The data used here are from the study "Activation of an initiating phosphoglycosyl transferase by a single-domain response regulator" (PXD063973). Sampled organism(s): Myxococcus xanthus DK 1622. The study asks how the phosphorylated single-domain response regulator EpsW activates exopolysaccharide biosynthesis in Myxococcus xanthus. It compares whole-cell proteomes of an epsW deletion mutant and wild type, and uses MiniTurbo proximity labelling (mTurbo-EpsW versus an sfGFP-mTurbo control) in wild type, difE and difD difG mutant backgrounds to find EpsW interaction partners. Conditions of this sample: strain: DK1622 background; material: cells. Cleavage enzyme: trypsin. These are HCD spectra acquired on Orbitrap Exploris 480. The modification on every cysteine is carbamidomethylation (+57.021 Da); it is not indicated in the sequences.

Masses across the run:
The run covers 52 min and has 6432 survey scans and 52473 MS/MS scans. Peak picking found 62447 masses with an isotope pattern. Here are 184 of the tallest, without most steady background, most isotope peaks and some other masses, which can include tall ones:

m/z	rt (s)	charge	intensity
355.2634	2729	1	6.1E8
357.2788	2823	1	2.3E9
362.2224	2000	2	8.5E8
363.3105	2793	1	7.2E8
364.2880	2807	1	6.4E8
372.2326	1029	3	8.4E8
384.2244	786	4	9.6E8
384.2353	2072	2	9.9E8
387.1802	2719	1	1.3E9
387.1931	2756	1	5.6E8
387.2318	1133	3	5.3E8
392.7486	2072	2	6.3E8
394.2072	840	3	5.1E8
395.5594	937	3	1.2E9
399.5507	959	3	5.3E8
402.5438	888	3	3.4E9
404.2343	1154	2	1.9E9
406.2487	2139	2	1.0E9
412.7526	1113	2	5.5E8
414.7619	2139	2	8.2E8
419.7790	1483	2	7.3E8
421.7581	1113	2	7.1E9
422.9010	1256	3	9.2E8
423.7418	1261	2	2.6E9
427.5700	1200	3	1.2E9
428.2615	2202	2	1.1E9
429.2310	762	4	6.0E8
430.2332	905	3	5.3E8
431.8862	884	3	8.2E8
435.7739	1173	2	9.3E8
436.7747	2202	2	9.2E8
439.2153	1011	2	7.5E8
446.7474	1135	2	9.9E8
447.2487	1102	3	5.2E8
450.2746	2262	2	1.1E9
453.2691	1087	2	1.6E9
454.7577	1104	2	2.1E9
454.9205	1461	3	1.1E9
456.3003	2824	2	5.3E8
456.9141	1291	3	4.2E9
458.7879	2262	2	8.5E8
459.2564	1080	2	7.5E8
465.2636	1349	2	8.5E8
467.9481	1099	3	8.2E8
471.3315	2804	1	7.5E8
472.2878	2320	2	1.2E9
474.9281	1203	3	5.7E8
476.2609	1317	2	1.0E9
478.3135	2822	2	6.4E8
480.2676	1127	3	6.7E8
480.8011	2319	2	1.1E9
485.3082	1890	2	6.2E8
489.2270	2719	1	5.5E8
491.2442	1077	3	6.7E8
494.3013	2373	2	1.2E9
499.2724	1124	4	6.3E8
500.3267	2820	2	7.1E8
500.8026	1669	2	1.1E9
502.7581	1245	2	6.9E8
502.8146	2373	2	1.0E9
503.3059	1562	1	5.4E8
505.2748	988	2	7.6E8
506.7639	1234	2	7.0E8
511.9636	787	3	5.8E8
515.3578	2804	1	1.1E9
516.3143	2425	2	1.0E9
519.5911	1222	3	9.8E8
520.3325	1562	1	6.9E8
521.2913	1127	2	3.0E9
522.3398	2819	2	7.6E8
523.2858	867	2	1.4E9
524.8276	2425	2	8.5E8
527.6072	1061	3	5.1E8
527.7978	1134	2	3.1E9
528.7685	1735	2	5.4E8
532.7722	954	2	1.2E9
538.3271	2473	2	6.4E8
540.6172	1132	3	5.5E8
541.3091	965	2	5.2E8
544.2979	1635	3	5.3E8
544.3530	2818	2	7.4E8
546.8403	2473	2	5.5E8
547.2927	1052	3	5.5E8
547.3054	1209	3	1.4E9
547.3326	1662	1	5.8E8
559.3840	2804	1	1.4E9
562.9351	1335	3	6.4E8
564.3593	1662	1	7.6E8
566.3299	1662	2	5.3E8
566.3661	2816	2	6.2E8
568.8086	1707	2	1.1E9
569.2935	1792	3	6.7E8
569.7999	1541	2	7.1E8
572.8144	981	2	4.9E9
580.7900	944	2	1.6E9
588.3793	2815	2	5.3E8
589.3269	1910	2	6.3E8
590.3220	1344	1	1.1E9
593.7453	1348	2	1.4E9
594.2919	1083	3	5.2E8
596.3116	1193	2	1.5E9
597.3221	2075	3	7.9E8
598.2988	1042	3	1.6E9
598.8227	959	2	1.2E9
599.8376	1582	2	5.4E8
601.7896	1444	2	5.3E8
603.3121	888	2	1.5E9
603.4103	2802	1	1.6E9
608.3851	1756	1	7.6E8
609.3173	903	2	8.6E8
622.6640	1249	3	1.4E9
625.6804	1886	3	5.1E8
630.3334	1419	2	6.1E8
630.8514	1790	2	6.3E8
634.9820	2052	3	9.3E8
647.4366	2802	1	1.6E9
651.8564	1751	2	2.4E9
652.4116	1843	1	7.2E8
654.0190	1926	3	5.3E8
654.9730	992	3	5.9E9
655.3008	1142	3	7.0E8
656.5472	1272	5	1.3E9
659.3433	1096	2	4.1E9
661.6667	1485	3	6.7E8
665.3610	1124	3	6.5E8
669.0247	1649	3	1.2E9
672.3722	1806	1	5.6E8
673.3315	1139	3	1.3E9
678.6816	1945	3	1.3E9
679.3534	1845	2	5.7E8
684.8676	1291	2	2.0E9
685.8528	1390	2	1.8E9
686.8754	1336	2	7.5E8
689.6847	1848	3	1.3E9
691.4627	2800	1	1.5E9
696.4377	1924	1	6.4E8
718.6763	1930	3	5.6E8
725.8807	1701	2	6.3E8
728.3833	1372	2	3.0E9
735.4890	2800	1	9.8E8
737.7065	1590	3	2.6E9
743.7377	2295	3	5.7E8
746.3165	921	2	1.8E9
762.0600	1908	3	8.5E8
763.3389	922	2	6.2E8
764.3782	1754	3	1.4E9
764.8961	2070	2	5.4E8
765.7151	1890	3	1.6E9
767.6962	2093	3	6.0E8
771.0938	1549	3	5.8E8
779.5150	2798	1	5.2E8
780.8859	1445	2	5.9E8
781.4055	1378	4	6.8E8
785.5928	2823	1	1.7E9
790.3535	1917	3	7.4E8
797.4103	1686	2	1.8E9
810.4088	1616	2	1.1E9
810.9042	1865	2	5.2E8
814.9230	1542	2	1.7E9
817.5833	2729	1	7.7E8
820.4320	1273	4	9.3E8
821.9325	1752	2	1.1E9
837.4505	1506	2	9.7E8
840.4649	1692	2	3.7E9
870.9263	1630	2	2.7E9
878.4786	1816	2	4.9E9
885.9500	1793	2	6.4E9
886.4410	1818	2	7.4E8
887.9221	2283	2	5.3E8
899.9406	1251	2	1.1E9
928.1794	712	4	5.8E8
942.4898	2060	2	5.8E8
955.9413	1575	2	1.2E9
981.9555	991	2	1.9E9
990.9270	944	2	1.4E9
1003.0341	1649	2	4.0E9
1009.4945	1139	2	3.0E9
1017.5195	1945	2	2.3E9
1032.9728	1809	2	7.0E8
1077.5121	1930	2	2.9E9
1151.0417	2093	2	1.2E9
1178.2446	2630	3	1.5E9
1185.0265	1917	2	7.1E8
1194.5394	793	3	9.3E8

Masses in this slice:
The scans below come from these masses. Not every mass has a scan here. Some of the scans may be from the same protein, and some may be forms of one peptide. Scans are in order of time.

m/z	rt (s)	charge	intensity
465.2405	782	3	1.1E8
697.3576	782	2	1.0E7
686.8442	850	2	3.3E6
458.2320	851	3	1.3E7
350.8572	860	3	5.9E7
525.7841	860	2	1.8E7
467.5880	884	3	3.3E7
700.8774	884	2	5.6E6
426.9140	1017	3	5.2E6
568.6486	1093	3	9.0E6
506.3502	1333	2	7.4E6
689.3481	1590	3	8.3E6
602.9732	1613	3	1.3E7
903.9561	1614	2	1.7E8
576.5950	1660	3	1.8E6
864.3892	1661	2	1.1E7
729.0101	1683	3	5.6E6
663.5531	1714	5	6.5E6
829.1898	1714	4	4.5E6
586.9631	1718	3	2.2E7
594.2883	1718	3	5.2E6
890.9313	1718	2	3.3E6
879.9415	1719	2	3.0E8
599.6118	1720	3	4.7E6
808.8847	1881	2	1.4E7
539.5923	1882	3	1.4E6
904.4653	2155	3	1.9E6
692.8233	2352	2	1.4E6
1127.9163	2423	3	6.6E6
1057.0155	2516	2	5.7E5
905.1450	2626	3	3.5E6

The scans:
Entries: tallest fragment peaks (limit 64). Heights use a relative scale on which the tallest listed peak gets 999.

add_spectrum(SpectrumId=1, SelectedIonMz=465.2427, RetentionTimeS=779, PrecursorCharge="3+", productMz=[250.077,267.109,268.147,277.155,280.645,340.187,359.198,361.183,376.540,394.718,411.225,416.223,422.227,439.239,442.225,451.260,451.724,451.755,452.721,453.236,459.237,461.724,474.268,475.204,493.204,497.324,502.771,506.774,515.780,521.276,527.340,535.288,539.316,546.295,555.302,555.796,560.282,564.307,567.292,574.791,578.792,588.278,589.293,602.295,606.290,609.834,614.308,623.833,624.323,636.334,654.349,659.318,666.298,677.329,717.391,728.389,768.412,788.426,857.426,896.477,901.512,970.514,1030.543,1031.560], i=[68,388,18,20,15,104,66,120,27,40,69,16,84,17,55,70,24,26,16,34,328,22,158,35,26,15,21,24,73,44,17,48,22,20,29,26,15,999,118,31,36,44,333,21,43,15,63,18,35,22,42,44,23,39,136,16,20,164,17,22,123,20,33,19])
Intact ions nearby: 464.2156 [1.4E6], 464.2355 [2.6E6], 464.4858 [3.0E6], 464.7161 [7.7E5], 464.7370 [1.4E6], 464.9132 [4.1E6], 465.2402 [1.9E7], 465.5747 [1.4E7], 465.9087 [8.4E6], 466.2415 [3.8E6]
Explained peaks: 361.18 (y3); 474.27 (y4); 589.29 (y5); 717.39 (y6); 359.20 (y6²⁺); 788.43 (y7); 394.72 (y7²⁺); 901.51 (y8); 451.26 (y8²⁺); 515.78 (y9²⁺); 564.31 (y10²⁺); 376.54 (y10³⁺); 422.23 (y11³⁺); 267.11 (b2); 493.20 (b4); 606.29 (b5); 677.33 (b6); 506.77 (y9-H2O²⁺); 555.30 (y10-H2O²⁺); 555.80 (y10-NH3²⁺); 623.83 (y11-H2O²⁺); 624.32 (y11-NH3²⁺); 588.28 (b5-H2O); 659.32 (b6-H2O); 451.72 (b8-H2O²⁺); 459.24 (prec-H2O³⁺); 340.19 (int PEI); 411.23 (int PEIA); 539.32 (int PEIAK); 654.35 (int PEIAKD)
Best match: EHPEIAKDIEGR
Probability correct: 99%

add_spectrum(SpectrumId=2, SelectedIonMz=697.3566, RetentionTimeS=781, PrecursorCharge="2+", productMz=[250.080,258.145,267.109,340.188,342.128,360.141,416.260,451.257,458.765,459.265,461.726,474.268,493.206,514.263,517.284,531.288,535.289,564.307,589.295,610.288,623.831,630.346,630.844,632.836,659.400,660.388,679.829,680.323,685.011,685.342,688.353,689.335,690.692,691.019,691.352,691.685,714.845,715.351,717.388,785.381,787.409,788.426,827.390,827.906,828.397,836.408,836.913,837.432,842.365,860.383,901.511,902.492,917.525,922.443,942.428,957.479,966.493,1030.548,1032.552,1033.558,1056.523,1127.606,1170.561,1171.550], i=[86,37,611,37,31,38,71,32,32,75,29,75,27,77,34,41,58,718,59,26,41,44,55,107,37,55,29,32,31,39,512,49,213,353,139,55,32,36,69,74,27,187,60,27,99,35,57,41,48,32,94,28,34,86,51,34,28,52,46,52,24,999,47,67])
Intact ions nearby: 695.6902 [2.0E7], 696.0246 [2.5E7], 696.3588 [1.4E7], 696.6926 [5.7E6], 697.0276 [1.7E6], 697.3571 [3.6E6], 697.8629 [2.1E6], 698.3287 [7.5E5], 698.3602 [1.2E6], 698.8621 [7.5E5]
Same neutral mass as scan 1, in a different charge state and at about the same time. The peaks in common include that scan's b4, y4, y5, y6, y7, y8, y8²⁺ and y10²⁺.
Explained peaks: 474.27 (y4); 589.30 (y5); 717.39 (y6); 788.43 (y7); 901.51 (y8); 451.26 (y8²⁺); 1030.55 (y9); 1127.61 (y10); 564.31 (y10²⁺); 632.84 (y11²⁺); 267.11 (b2); 493.21 (b4); 623.83 (y11-H2O²⁺); 787.41 (b7-H2O); 688.35 (prec-H2O²⁺); 340.19 (int PEI)
Best match: EHPEIAKDIEGR
Probability correct: 99%
Likely interfering peptide: ETEIHSYPYQK/2 at m/z 697.83, with 360.14 (b3); 535.29 (y4); 785.38 (y6); 860.38 (b7); 922.44 (y7)

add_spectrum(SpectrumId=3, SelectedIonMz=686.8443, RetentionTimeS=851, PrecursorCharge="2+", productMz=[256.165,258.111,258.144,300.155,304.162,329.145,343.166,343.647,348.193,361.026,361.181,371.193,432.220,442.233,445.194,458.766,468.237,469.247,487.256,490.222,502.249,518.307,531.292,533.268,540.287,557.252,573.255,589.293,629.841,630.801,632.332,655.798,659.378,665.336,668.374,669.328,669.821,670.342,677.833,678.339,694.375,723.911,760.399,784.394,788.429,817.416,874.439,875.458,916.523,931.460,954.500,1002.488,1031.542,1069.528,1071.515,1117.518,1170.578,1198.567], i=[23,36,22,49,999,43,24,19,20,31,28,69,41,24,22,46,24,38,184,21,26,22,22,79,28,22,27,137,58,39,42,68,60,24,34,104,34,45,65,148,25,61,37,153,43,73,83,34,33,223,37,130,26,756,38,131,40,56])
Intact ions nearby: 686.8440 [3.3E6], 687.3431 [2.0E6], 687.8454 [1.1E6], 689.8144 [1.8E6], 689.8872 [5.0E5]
Explained peaks: 361.18 (y3); 432.22 (y4); 533.27 (y5); 632.33 (y6); 760.40 (y7); 817.42 (y8); 874.44 (y9); 931.46 (y10); 1002.49 (y11); 1117.52 (y12); 256.17 (b3); 371.19 (b4); 442.23 (b5); 1198.57 (b14); 1170.58 (a14); 677.83 (prec-H2O²⁺); 678.34 (prec-NH3²⁺); 258.11 (int AAD); 300.16 (int ALD)
Best match: AALDAGGGQVTAADR
Probability correct: 99%

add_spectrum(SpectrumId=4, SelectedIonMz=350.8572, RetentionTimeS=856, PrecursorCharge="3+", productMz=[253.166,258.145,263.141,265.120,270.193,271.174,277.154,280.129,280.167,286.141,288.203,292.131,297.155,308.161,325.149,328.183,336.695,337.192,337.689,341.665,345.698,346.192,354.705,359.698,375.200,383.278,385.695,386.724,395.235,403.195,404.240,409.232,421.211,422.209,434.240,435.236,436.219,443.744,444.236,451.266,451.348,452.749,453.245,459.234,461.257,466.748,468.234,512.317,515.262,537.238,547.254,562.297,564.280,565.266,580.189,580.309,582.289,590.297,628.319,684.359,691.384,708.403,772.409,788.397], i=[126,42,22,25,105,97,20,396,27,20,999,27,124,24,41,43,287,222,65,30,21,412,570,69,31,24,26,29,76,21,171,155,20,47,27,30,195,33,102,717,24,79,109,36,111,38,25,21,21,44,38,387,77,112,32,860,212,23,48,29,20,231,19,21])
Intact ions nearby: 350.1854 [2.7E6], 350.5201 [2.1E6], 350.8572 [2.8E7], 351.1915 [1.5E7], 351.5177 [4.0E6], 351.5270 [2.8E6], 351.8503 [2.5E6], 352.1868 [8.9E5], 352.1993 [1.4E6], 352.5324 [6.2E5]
Explained peaks: 288.20 (y2); 451.27 (y3); 580.31 (y4); 708.40 (y5); 354.71 (y5²⁺); 404.24 (y6²⁺); 461.26 (y7²⁺); 270.19 (y2-H2O); 271.17 (y2-NH3); 434.24 (y3-NH3); 562.30 (y4-H2O); 345.70 (y5-H2O²⁺); 346.19 (y5-NH3²⁺); 395.24 (y6-H2O²⁺); 452.75 (y7-NH3²⁺); 325.15 (b3-H2O); 453.25 (b4-H2O); 582.29 (b5-H2O); 258.15 (int KE); 277.15 (int YL); 403.20 (int KEY-H2O); 421.21 (int KEY)
Best match: ENVKEYLR
Probability correct: 99%

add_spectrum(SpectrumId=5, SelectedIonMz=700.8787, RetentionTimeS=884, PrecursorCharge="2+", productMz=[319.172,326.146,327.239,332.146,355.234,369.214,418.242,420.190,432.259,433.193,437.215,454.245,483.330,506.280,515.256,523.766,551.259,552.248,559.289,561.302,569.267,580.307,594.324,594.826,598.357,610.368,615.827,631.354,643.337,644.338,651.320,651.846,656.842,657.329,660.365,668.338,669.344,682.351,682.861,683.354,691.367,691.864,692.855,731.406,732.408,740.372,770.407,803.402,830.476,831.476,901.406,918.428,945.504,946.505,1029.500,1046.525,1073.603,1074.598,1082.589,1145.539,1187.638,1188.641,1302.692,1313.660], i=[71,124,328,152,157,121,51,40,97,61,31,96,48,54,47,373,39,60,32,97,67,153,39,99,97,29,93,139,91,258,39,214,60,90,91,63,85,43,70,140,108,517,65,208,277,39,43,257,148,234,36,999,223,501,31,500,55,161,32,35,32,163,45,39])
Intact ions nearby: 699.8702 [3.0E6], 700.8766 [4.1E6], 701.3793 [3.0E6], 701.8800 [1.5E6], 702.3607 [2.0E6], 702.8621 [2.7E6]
Explained peaks: 319.17 (y3); 418.24 (y4); 631.35 (y6); 803.40 (y8); 918.43 (y9); 1046.53 (y10); 523.77 (y10²⁺); 580.31 (y11²⁺); 615.83 (y12²⁺); 644.34 (y13²⁺); 355.23 (b4); 483.33 (b5); 598.36 (b6); 770.41 (b8); 1082.59 (b11); 901.41 (y9-NH3); 1029.50 (y10-NH3); 515.26 (y10-NH3²⁺); 561.30 (b12-H2O²⁺); 327.24 (a4)
Best match: IGAIKN(+0.98)GDNVVGSR
Probability correct: 99%

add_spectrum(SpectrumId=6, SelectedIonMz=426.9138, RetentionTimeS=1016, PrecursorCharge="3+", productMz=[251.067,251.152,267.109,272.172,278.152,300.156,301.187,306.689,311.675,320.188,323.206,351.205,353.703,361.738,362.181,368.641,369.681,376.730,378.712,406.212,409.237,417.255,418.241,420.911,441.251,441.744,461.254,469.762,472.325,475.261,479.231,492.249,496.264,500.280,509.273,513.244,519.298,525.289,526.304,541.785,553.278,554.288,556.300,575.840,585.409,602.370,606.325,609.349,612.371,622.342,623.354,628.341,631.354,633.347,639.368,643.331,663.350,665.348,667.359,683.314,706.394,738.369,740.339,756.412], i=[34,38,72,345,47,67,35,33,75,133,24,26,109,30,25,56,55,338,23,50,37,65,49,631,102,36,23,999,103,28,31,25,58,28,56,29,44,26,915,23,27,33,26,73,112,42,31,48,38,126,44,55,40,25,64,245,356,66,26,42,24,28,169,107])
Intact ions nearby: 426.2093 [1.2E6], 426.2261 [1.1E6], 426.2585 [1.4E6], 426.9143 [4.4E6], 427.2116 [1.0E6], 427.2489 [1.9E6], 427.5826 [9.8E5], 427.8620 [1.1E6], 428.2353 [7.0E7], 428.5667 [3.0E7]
Explained peaks: 272.17 (y2); 639.37 (y5); 320.19 (y5²⁺); 376.73 (y6²⁺); 441.25 (y7²⁺); 469.76 (y8²⁺); 526.30 (y9²⁺); 351.21 (y9³⁺); 575.84 (y10²⁺); 525.29 (y4-NH3); 622.34 (y5-NH3); 311.68 (y5-NH3²⁺); 461.25 (y8-NH3²⁺); 323.21 (b3-H2O); 509.27 (b5-H2O); 420.91 (prec-H2O³⁺); 300.16 (int LGE)
Best match: QVLGELPNRPR
Probability correct: 99%

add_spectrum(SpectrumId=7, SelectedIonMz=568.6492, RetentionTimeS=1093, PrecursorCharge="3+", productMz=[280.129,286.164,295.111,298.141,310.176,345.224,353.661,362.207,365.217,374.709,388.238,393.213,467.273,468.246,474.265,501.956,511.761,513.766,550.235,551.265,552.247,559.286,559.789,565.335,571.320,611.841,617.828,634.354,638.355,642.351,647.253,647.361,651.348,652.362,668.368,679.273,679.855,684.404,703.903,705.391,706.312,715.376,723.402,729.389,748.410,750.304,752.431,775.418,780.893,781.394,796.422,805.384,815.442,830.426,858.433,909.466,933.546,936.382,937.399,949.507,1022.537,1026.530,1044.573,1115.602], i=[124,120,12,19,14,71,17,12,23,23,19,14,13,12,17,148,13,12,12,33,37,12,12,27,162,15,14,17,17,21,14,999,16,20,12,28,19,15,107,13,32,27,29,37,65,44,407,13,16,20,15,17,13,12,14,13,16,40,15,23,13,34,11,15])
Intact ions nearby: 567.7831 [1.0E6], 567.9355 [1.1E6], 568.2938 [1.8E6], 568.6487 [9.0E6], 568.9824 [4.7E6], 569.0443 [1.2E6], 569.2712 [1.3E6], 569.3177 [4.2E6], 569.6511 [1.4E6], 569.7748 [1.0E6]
Explained peaks: no assignments
Best match: no peptide assigned

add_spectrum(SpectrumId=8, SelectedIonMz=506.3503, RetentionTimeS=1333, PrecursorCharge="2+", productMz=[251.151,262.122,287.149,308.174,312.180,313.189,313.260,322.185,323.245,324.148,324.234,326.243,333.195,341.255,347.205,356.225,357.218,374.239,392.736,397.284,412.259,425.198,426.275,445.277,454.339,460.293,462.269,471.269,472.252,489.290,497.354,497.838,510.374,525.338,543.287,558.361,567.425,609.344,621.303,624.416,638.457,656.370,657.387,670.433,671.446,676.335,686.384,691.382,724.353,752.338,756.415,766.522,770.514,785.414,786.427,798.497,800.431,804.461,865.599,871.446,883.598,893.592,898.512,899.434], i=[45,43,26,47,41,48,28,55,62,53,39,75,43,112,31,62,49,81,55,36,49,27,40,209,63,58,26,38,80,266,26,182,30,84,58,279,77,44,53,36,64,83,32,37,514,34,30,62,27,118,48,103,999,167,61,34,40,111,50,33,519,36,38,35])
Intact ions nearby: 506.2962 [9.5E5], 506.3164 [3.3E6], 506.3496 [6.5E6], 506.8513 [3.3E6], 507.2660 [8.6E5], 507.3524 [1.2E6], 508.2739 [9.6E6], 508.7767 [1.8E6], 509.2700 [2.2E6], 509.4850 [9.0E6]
Explained peaks: 374.24 (y3); 445.28 (y4); 558.36 (y5); 671.45 (y6); 770.51 (y7); 883.60 (y8); 341.26 (b3); 454.34 (b4); 567.43 (b5); 638.46 (b6); 766.52 (b7); 323.25 (b3-H2O); 313.26 (a3); 497.84 (prec-NH3²⁺); 313.19 (int LAQ); 326.24 (int LVL); 397.28 (int VLLA); 412.26 (int LAQV)
Best match: KLVLLAQVK
Probability correct: 99%

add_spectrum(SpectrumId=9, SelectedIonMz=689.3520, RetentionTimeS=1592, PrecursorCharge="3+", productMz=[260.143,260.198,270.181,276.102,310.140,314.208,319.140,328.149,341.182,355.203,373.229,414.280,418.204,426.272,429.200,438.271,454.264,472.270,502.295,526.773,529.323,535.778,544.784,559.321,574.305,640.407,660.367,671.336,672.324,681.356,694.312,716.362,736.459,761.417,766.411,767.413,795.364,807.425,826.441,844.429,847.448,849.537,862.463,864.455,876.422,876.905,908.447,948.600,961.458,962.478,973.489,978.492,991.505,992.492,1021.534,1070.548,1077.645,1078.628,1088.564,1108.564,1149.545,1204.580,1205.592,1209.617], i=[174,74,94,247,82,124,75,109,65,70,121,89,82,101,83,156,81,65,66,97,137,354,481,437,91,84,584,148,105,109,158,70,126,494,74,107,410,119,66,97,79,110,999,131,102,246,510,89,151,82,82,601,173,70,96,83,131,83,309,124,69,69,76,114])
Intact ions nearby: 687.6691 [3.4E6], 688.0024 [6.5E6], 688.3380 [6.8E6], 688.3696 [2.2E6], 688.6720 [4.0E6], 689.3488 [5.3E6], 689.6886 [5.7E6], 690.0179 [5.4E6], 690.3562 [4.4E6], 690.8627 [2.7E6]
Explained peaks: 260.20 (y2); 502.30 (y5); 559.32 (y6); 761.42 (y8); 862.46 (y9); 991.51 (y10); 1088.56 (y11); 544.78 (y11²⁺); 260.14 (b2); 373.23 (b3); 529.32 (b5); 660.37 (b6); 807.43 (b7); 864.46 (b8); 978.49 (b9); 1204.58 (b11); 314.21 (y3-NH3); 973.49 (y10-H2O); 1070.55 (y11-H2O); 535.78 (y11-H2O²⁺); 961.46 (b9-NH3); 270.18 (int IGV); 310.14 (int PET-H2O); 319.14 (int FGN); 328.15 (int PET); 429.20 (int PETT); 1205.59 (b11 M+1)
Best match: MKIGVMFGNPETTTGGNALK
Probability correct: 99%

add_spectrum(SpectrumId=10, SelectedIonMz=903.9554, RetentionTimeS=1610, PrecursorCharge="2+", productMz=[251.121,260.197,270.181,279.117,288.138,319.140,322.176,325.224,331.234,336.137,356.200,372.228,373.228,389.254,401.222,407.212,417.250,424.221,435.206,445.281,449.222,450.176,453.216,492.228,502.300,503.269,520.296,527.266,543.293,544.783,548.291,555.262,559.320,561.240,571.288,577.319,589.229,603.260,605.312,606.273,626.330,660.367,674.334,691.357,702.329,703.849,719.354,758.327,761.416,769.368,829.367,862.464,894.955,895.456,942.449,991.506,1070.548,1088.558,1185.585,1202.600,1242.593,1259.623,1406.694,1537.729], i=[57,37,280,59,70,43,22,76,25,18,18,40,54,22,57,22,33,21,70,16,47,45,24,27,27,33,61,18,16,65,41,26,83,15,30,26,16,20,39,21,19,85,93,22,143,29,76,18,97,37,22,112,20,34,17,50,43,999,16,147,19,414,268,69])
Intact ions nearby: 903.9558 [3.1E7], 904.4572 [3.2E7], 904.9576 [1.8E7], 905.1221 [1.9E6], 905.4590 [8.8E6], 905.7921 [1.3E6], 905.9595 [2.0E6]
Relative to scan 9, this peptide measures about 259.14 Da lighter. Recurring here: that scan's y2, y5, y6, y8, y9, y10, y11 and y11²⁺. Moved by the same mass: scan 9's b5 to 270.18 (b3 here), b6 to 401.22 (b4 here), b7 to 548.29 (b5 here), b8 to 605.31 (b6 here), b9 to 719.35 (b7 here).
Explained peaks: 260.20 (y2); 331.23 (y3); 445.28 (y4); 502.30 (y5); 559.32 (y6); 660.37 (y7); 761.42 (y8); 862.46 (y9); 991.51 (y10); 1088.56 (y11); 544.78 (y11²⁺); 1202.60 (y12); 1259.62 (y13); 1406.69 (y14); 703.85 (y14²⁺); 1537.73 (y15); 769.37 (y15²⁺); 270.18 (b3); 401.22 (b4); 548.29 (b5); 605.31 (b6); 719.35 (b7); 1070.55 (y11-H2O); 1185.59 (y12-NH3); 1242.59 (y13-NH3); 702.33 (b7-NH3); 373.23 (a4); 520.30 (a5); 577.32 (a6); 691.36 (a7); 894.96 (prec-H2O²⁺); 251.12 (int MF-CO); 279.12 (int MF); 288.14 (int GVM); 319.14 (int FGN); 336.14 (int MFG); 435.21 (int GVMF); 895.46 (prec-H2O²⁺ M+1)
Best match: IGVMFGNPETTTGGNALK
Probability correct: 99%

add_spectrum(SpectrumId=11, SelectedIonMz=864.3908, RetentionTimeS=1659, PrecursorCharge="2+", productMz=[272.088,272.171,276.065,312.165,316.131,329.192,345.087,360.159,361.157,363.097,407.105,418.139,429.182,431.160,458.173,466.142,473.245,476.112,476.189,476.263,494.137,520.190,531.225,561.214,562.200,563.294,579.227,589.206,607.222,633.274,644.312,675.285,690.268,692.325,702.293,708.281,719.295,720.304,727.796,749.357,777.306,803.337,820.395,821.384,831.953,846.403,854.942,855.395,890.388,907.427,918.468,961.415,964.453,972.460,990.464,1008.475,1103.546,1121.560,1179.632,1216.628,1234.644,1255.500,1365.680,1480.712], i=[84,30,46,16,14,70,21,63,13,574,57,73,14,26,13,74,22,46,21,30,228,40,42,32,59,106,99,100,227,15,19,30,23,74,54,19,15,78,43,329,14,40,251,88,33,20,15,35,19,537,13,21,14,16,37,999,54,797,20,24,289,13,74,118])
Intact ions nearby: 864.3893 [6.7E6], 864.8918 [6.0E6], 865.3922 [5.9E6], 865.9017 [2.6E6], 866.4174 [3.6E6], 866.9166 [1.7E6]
Explained peaks: 272.17 (y2); 329.19 (y3); 476.26 (y4); 563.29 (y5); 749.36 (y7); 820.40 (y8); 907.43 (y9); 1008.48 (y10); 1121.56 (y11); 1234.64 (y12); 1365.68 (y13); 1480.71 (y14); 363.10 (b3); 494.14 (b4); 607.22 (b5); 720.30 (b6); 312.17 (y3-NH3); 990.46 (y10-H2O); 1103.55 (y11-H2O); 1216.63 (y12-H2O); 345.09 (b3-H2O); 589.21 (b5-H2O); 702.29 (b6-H2O); 803.34 (b7-H2O); 961.42 (b9-H2O); 466.14 (a4); 579.23 (a5); 276.07 (int CD); 360.16 (int DML); 407.11 (int CDM); 473.25 (int DMLL); 520.19 (int CDML)
Best match: SCDMLLTSAGESFGPR
Probability correct: 99%

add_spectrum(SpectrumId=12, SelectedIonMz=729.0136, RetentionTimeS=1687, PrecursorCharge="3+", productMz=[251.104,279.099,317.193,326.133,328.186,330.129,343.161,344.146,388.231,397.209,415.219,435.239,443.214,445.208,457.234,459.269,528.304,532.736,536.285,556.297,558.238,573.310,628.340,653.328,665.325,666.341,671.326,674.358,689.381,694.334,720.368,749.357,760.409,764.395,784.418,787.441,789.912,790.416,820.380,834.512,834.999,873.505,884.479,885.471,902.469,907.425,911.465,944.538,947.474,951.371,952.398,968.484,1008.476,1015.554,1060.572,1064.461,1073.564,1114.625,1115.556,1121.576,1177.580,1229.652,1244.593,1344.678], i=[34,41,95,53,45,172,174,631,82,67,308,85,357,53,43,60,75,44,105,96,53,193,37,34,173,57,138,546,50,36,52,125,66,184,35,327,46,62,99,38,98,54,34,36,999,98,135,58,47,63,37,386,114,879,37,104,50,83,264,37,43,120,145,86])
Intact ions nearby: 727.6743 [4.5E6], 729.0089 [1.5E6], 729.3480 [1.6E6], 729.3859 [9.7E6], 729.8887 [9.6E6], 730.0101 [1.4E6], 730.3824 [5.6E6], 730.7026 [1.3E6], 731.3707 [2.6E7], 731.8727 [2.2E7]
Relative to scan 11, the neutral mass is about 457.25 Da heavier. The peaks in common include scan 11's y7, y8, y9, y10 and y11. Shifted by that mass: that scan's b4 to 951.37 (b8 here), b5 to 1064.46 (b9 here).
Explained peaks: 749.36 (y7); 820.38 (y8); 907.43 (y9); 1008.48 (y10); 1121.58 (y11); 951.37 (b8); 1064.46 (b9); 532.74 (b9²⁺); 445.21 (y9-H2O²⁺)
Best match: GFRPSCDMLLTSAGESFGPR
Probability correct: 90%
Likely interfering peptide: IDDVLDLTNAAAAR/2 at m/z 729.38, with 317.19 (y3); 344.15 (b3); 388.23 (y4); 443.21 (b4); 459.27 (y5); 556.30 (b5); 573.31 (y6); 671.33 (b6); 674.36 (y7); 787.44 (y8); 902.47 (y9); 1015.55 (y10); 1114.63 (y11); 1229.65 (y12); 1344.68 (y13)

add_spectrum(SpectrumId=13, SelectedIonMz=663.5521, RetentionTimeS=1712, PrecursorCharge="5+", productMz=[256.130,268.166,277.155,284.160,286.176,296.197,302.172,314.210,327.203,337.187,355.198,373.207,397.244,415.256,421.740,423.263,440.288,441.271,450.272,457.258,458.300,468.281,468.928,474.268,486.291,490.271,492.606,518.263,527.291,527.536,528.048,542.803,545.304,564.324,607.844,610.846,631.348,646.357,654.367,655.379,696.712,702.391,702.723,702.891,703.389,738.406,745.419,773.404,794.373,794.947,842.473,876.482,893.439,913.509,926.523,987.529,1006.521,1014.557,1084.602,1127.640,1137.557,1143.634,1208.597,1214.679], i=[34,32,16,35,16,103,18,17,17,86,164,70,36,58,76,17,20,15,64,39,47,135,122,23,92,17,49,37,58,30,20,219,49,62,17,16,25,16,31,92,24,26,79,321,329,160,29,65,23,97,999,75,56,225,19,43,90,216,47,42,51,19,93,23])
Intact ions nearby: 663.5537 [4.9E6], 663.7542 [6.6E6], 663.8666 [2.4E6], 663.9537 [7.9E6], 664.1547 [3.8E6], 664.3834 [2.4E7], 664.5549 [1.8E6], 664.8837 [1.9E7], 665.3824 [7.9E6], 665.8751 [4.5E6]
Explained peaks: 610.85 (y11²⁺); 654.37 (y12²⁺); 702.89 (y13²⁺); 468.93 (y13³⁺); 738.41 (y14²⁺); 492.61 (y14³⁺); 794.95 (y15²⁺); 876.48 (y16²⁺); 702.72 (y20³⁺); 794.37 (b7); 893.44 (b8); 1006.52 (b9); 1137.56 (b10); 1208.60 (b11); 314.21 (a3); 256.13 (int PGT); 355.20 (int PGTV); 518.26 (int PGTVY); 631.35 (int PGTVYI); 703.39 (y13²⁺ M+1)
Best match: VLEAEHDVLMAPGTVYIAPSGSHLLVRPEGR
Probability correct: 90%

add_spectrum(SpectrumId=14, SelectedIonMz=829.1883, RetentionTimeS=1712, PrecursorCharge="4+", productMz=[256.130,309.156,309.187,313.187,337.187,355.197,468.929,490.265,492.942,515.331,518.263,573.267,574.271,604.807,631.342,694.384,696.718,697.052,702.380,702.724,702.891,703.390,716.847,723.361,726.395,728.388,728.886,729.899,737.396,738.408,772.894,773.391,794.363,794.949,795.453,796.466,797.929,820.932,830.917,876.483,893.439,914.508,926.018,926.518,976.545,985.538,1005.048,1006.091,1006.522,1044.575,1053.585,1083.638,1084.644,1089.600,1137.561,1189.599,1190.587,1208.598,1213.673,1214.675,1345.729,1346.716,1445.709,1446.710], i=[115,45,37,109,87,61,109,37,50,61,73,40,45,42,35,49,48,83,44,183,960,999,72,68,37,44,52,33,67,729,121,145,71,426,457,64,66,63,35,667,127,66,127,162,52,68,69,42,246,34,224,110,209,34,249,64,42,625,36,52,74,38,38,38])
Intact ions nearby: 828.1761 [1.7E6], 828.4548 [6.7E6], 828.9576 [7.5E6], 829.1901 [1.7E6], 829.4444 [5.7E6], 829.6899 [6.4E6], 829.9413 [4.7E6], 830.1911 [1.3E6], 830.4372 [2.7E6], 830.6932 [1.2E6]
The same neutral mass as scan 13, at another charge and at about the same time. The peaks in common include scan 13's b10, b11, y13²⁺, y13³⁺, y14²⁺, y15²⁺, y16²⁺ and y20³⁺.
Explained peaks: 702.89 (y13²⁺); 468.93 (y13³⁺); 738.41 (y14²⁺); 794.95 (y15²⁺); 876.48 (y16²⁺); 926.02 (y17²⁺); 976.55 (y18²⁺); 1005.05 (y19²⁺); 1053.59 (y20²⁺); 702.72 (y20³⁺); 726.40 (y21³⁺); 794.36 (b7); 893.44 (b8); 1006.52 (b9); 1137.56 (b10); 1208.60 (b11); 604.81 (b11²⁺); 694.38 (y13-NH3²⁺); 729.90 (y14-NH3²⁺); 1044.58 (y20-H2O²⁺); 1190.59 (b11-H2O); 1445.71 (b14-H2O); 723.36 (b14-H2O²⁺); 772.89 (b15-H2O²⁺); 256.13 (int PGT); 355.20 (int PGTV); 518.26 (int PGTVY); 631.34 (int PGTVYI); 703.39 (y13²⁺ M+1); 773.39 (b15-H2O²⁺ M+1); 795.45 (y15²⁺ M+1); 926.52 (y17²⁺ M+1); 1446.71 (b14-H2O M+1)
Best match: VLEAEHDVLMAPGTVYIAPSGSHLLVRPEGR
Probability correct: 90%

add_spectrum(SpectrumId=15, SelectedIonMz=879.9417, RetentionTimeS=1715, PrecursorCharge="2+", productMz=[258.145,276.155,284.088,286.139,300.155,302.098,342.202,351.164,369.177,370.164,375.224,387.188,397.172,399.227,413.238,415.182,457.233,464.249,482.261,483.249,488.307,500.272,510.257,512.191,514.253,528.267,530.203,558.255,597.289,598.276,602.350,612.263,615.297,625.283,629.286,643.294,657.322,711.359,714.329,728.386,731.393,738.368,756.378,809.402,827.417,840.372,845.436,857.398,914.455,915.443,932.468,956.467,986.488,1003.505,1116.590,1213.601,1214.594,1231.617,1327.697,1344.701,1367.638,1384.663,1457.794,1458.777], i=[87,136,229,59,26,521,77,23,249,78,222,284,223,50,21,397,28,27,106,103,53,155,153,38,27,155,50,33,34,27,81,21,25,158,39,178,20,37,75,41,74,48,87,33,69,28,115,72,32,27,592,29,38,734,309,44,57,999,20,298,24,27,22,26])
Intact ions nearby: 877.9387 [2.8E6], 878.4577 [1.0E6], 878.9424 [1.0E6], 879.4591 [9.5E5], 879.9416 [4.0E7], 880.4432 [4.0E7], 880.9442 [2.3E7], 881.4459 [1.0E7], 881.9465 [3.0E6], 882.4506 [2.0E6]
Explained peaks: 276.16 (y2); 375.22 (y3); 488.31 (y4); 602.35 (y5); 731.39 (y6); 845.44 (y7); 932.47 (y8); 1003.51 (y9); 1116.59 (y10); 1231.62 (y11); 1344.70 (y12); 1457.79 (y13); 302.10 (b3); 415.18 (b4); 528.27 (b5); 643.29 (b6); 756.38 (b7); 827.42 (b8); 914.46 (b9); 1384.66 (b13); 258.15 (y2-H2O); 915.44 (y8-NH3); 986.49 (y9-NH3); 1213.60 (y11-H2O); 1214.59 (y11-NH3); 284.09 (b3-H2O); 397.17 (b4-H2O); 510.26 (b5-H2O); 625.28 (b6-H2O); 738.37 (b7-H2O); 809.40 (b8-H2O); 1367.64 (b13-NH3); 387.19 (a4); 500.27 (a5); 615.30 (a6); 728.39 (a7); 286.14 (int GDL); 300.16 (int DLA); 342.20 (int DLI); 399.23 (int GDLI); 413.24 (int IDLA)
Best match: EGDLIDLASNENIVEK
Probability correct: 99%

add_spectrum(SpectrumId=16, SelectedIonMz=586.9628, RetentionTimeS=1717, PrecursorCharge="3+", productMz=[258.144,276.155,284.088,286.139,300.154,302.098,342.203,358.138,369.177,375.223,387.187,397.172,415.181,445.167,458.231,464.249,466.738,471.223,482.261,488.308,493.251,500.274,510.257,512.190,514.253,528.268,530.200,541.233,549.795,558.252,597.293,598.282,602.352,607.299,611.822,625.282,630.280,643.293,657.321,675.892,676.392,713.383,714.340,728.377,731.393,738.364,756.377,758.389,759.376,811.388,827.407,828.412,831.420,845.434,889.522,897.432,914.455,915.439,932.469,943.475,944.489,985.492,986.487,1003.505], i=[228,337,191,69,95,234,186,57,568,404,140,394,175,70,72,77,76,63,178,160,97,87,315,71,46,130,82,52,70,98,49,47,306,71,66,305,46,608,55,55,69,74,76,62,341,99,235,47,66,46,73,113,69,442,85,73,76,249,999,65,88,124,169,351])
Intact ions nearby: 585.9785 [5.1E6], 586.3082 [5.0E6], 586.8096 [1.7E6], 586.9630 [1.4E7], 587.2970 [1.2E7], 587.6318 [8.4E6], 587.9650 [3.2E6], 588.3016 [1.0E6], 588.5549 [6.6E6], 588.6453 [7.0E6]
Same neutral mass as scan 15, at another charge and at about the same time. Shared peaks include that scan's y2, y3, y4, y5, y6, y7, y8 and y9.
Explained peaks: 276.16 (y2); 375.22 (y3); 488.31 (y4); 602.35 (y5); 731.39 (y6); 845.43 (y7); 932.47 (y8); 466.74 (y8²⁺); 1003.51 (y9); 302.10 (b3); 415.18 (b4); 528.27 (b5); 643.29 (b6); 756.38 (b7); 827.41 (b8); 914.46 (b9); 258.14 (y2-H2O); 713.38 (y6-H2O); 828.41 (y7-NH3); 915.44 (y8-NH3); 985.49 (y9-H2O); 986.49 (y9-NH3); 493.25 (y9-H2O²⁺); 549.80 (y10-H2O²⁺); 284.09 (b3-H2O); 397.17 (b4-H2O); 510.26 (b5-H2O); 625.28 (b6-H2O); 738.36 (b7-H2O); 387.19 (a4); 500.27 (a5); 286.14 (int GDL); 300.15 (int DLA); 342.20 (int DLI); 358.14 (int NEN); 445.17 (int SNEN); 471.22 (int NENI)
Best match: EGDLIDLASNENIVEK
Probability correct: 99%

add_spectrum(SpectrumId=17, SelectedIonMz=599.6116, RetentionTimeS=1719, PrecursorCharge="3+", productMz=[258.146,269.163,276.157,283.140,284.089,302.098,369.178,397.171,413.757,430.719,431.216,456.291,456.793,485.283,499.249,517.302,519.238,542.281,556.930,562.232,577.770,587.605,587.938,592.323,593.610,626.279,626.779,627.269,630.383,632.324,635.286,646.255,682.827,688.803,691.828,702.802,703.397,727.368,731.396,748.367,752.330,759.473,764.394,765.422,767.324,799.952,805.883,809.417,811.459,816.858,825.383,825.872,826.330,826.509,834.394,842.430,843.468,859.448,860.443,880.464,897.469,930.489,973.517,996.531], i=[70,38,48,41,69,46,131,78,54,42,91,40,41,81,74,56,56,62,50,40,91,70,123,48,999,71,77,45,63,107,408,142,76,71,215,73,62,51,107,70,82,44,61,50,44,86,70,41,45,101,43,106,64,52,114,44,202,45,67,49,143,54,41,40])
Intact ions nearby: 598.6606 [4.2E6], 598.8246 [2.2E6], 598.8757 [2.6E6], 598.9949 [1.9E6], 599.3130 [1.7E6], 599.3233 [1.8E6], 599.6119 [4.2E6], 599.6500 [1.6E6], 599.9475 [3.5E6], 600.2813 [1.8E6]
Explained peaks: 276.16 (y2); 731.40 (y6); 635.29 (y11²⁺); 691.83 (y12²⁺); 748.37 (y13²⁺); 499.25 (y13³⁺); 805.88 (y14²⁺); 834.39 (y15²⁺); 302.10 (b3); 258.15 (y2-H2O); 626.28 (y11-H2O²⁺); 682.83 (y12-H2O²⁺); 825.38 (y15-H2O²⁺); 284.09 (b3-H2O); 397.17 (b4-H2O); 593.61 (prec-H2O³⁺); 626.78 (y11-H2O²⁺ M+1)
Best match: EGDLIDLASNENIVEK + a calcium ion in place of two protons (+37.947 Da) (site open)
Probability correct: 40%

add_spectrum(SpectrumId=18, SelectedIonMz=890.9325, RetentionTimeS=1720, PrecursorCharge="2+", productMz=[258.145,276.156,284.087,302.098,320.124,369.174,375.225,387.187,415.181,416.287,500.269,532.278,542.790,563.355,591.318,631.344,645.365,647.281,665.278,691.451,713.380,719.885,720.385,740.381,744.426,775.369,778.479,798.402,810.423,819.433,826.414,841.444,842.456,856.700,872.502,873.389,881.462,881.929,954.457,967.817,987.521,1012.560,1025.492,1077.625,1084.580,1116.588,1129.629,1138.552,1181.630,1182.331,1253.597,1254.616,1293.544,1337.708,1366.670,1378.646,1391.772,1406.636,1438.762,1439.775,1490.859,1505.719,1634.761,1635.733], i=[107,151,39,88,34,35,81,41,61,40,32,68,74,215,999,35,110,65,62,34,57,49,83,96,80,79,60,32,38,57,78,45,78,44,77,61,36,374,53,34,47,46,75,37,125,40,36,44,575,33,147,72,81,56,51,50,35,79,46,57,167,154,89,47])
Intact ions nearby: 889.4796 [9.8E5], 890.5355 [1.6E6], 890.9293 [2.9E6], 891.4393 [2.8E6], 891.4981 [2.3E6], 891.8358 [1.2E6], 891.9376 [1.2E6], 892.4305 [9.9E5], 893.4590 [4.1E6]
Against scan 15, this peptide measures about 21.98 Da heavier. Recurring here: scan 15's b3, b4, y2 and y3. Moved by the same mass: scan 15's b13 to 1406.64, y8 to 954.46, y9 to 1025.49, y10 to 1138.55, y11 to 1253.60.
Explained peaks: 276.16 (y2); 375.23 (y3); 954.46 (y8); 1025.49 (y9); 1138.55 (y10); 1253.60 (y11); 1366.67 (y12); 740.38 (y13²⁺); 826.41 (y15²⁺); 302.10 (b3); 415.18 (b4); 1293.54 (b12); 1406.64 (b13); 1505.72 (b14); 1634.76 (b15); 258.15 (y2-H2O); 284.09 (b3-H2O); 387.19 (a4); 1378.65 (a13); 881.93 (prec-H2O²⁺)
Best match: EGDLIDLASNENIVEK with a sodium ion in place of a proton (+21.982 Da); the site is not settled
Probability correct: 90%

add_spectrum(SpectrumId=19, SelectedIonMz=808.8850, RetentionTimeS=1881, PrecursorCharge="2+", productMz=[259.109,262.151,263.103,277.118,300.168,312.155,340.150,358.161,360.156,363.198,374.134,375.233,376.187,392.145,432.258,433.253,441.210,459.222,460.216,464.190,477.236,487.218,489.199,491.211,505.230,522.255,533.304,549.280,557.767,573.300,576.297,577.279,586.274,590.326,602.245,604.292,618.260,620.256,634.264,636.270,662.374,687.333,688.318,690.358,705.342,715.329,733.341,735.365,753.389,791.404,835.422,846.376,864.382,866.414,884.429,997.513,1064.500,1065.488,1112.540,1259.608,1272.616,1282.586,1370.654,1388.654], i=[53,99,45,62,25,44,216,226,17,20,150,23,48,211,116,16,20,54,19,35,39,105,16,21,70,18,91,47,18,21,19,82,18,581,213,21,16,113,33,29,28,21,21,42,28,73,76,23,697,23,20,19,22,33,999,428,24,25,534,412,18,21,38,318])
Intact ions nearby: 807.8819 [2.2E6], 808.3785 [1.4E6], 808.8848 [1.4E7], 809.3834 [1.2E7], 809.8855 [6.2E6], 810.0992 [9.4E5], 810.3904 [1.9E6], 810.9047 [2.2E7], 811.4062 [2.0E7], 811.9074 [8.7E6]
Explained peaks: 262.15 (y2); 375.23 (y3); 432.26 (y4); 533.30 (y5); 590.33 (y6); 753.39 (y7); 884.43 (y8); 997.51 (y9); 1112.54 (y10); 1259.61 (y11); 1388.65 (y12); 358.16 (b3); 505.23 (b4); 620.26 (b5); 733.34 (b6); 864.38 (b7); 573.30 (y6-NH3); 866.41 (y8-H2O); 340.15 (b3-H2O); 487.22 (b4-H2O); 602.25 (b5-H2O); 715.33 (b6-H2O); 846.38 (b7-H2O); 477.24 (a4); 705.34 (a6); 259.11 (int EF-H2O); 263.10 (int FD); 277.12 (int EF); 360.16 (int DIM); 374.13 (int EFD-H2O); 376.19 (int VEF); 392.15 (int EFD); 491.21 (int VEFD)
Best match: EVEFDIMYGTGISR
Probability correct: 99%

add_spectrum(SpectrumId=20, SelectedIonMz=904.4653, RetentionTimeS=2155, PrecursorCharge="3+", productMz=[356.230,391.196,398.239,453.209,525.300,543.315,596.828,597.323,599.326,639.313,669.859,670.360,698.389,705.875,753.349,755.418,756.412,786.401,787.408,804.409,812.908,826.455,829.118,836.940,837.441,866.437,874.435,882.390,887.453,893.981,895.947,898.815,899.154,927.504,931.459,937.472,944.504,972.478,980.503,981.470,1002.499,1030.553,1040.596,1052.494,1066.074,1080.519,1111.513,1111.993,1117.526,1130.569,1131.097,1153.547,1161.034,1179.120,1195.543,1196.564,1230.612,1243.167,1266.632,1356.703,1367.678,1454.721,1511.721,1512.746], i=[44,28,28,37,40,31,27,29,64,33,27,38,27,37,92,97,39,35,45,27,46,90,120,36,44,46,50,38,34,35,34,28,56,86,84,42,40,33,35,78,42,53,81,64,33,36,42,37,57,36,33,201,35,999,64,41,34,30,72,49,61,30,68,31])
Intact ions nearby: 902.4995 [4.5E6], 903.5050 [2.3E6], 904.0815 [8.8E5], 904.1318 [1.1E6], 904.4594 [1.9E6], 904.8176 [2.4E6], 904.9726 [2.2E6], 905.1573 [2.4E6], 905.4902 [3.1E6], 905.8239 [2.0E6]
Explained peaks: 874.44 (y9); 931.46 (y10); 1002.50 (y11); 1117.53 (y12); 1230.61 (y13)
Best match: QVLDLGSGPGPVAFAALDAGGGQVTAADR picked at isotope +1
Probability correct: 60%

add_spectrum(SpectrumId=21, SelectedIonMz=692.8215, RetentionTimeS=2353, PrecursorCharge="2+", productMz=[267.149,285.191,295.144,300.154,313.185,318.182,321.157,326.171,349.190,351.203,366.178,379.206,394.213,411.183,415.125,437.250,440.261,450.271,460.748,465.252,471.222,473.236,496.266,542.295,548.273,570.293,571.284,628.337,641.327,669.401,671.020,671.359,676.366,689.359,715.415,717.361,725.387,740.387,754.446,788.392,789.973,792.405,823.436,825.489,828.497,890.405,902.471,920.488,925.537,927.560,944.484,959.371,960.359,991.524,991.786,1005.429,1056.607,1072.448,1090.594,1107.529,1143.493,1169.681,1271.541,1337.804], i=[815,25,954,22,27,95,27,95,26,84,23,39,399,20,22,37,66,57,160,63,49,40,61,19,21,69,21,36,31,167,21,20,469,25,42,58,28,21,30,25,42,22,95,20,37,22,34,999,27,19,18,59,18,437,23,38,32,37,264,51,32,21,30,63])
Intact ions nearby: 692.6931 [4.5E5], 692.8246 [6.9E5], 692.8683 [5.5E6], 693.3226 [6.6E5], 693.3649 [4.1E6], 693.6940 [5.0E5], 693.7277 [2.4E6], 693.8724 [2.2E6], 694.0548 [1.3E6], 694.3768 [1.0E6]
Explained peaks: 415.13 (y3); 959.37 (y7); 1072.45 (y8); 1143.49 (y9); 1271.54 (y11); 313.19 (b4); 1107.53 (b10); 285.19 (a4)
Best match: IGAALMQWVDVC with a sodium ion in place of a proton (+21.982 Da); the site is not settled
Probability correct: 40%

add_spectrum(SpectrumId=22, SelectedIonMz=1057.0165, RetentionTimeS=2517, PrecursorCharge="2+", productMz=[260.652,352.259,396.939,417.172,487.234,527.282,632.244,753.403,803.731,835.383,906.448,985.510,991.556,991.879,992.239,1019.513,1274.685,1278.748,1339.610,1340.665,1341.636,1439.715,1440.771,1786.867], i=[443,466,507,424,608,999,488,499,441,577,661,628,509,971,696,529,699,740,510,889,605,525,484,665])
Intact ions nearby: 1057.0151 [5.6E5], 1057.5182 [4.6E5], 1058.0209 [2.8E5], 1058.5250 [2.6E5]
Explained peaks: no assignments
Best match: unidentified

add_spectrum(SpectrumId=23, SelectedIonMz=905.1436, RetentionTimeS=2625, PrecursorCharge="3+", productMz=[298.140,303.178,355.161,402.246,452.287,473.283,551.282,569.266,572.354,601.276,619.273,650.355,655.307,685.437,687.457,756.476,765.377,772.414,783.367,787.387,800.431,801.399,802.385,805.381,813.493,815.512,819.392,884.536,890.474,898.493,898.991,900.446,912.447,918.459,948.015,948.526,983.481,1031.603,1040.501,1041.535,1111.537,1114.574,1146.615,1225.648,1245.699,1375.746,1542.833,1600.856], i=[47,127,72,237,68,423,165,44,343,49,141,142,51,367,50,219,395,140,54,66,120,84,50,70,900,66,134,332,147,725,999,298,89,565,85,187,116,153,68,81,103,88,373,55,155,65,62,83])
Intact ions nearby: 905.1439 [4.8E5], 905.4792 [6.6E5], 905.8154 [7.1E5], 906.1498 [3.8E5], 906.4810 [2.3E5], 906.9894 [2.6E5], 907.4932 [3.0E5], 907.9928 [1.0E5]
Explained peaks: 303.18 (y2); 402.25 (y3); 473.28 (y4); 572.35 (y5); 685.44 (y6); 756.48 (y7); 813.49 (y8); 884.54 (y9); 1031.60 (y10); 1146.62 (y11); 1245.70 (y12); 1542.83 (y15); 800.43 (y16²⁺); 898.49 (y18²⁺); 948.02 (y19²⁺); 619.27 (b6); 819.39 (b8); 918.46 (b9); 1114.57 (b11); 900.45 (b9-H2O); 298.14 (int PAE); 355.16 (int GPAE); 551.28 (int PVGPAE); 898.99 (y18²⁺ M+1)
Best match: GLFDGESLVPVGPAEVDFAGALVAVQR
Probability correct: 99%

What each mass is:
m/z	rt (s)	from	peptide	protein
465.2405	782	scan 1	EHPEIAKDIEGR	recA2
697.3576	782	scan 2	EHPEIAKDIEGR	recA2
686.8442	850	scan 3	AALDAGGGQVTAADR	Methyltransferase type 12 (Q1CZN4)
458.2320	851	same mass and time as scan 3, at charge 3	AALDAGGGQVTAADR	Methyltransferase type 12 (Q1CZN4)
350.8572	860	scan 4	ENVKEYLR	recA2
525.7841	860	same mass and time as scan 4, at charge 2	ENVKEYLR	recA2
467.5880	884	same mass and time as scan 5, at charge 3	IGAIKN(+0.98)GDNVVGSR	recA2
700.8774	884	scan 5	IGAIKN(+0.98)GDNVVGSR	recA2
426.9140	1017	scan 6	QVLGELPNRPR	Methyltransferase type 12 (Q1CZN4)
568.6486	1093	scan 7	no label	-
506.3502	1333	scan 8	KLVLLAQVK	frzG
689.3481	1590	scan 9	MKIGVMFGNPETTTGGNALK	recA2 (or a close relative)
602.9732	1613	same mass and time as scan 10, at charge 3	IGVMFGNPETTTGGNALK	recA2 (or a close relative)
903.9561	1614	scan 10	IGVMFGNPETTTGGNALK	recA2 (or a close relative)
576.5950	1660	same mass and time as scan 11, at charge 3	SCDMLLTSAGESFGPR	frzG
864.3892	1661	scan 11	SCDMLLTSAGESFGPR	frzG
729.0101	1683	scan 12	GFRPSCDMLLTSAGESFGPR	frzG
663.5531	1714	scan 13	VLEAEHDVLMAPGTVYIAPSGSHLLVRPEGR	frzG
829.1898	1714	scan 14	VLEAEHDVLMAPGTVYIAPSGSHLLVRPEGR	frzG
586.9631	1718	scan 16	EGDLIDLASNENIVEK	recA2
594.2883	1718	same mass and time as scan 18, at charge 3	EGDLIDLASNENIVEK and a sodium ion in place of a proton (+21.982 Da), position not fixed by the fragments	recA2
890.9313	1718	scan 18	EGDLIDLASNENIVEK and a sodium ion in place of a proton (+21.982 Da), position not fixed by the fragments	recA2
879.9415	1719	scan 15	EGDLIDLASNENIVEK	recA2
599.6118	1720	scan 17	EGDLIDLASNENIVEK, carrying a calcium ion in place of two protons (+37.947 Da) at an undetermined site (only a guess)	recA2, if the peptide is right
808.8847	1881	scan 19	EVEFDIMYGTGISR	recA2
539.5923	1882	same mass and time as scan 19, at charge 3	EVEFDIMYGTGISR	recA2
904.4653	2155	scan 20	QVLDLGSGPGPVAFAALDAGGGQVTAADR picked at isotope +1 (uncertain)	Methyltransferase type 12 (Q1CZN4), if the peptide is right
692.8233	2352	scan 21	IGAALMQWVDVC with a sodium ion in place of a proton (+21.982 Da) (unlocalised) (only a guess)	frzG, if the peptide is right
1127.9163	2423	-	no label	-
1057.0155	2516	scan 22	no label	-
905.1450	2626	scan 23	GLFDGESLVPVGPAEVDFAGALVAVQR	frzG

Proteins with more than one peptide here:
- Scans 1, 2, 4, 5, 9, 10, 15, 16, 18 and 19: 7 peptides of Protein RecA 2 (recA2, P48292). These scans cover residues 200-219, 231-244, 260-289 and 306-325 of its 358 residues. 2 of the peptides could also come from a close relative. Scan 17 may belong here too.
- Scans 3 and 6: 2 peptides of Methyltransferase type 12 (MXAN_6004, Q1CZN4). These scans cover residues 90-100 and 115-129 of its 406 residues. Scan 20 may belong here too.
- Scans 8, 11, 12, 13, 14 and 23: 5 peptides of Protein-glutamate methylesterase FrzG (frzG, P31758). These scans cover residues 19-45, 117-125, 204-234 and 245-264 of its 334 residues. Scan 21 may belong here too.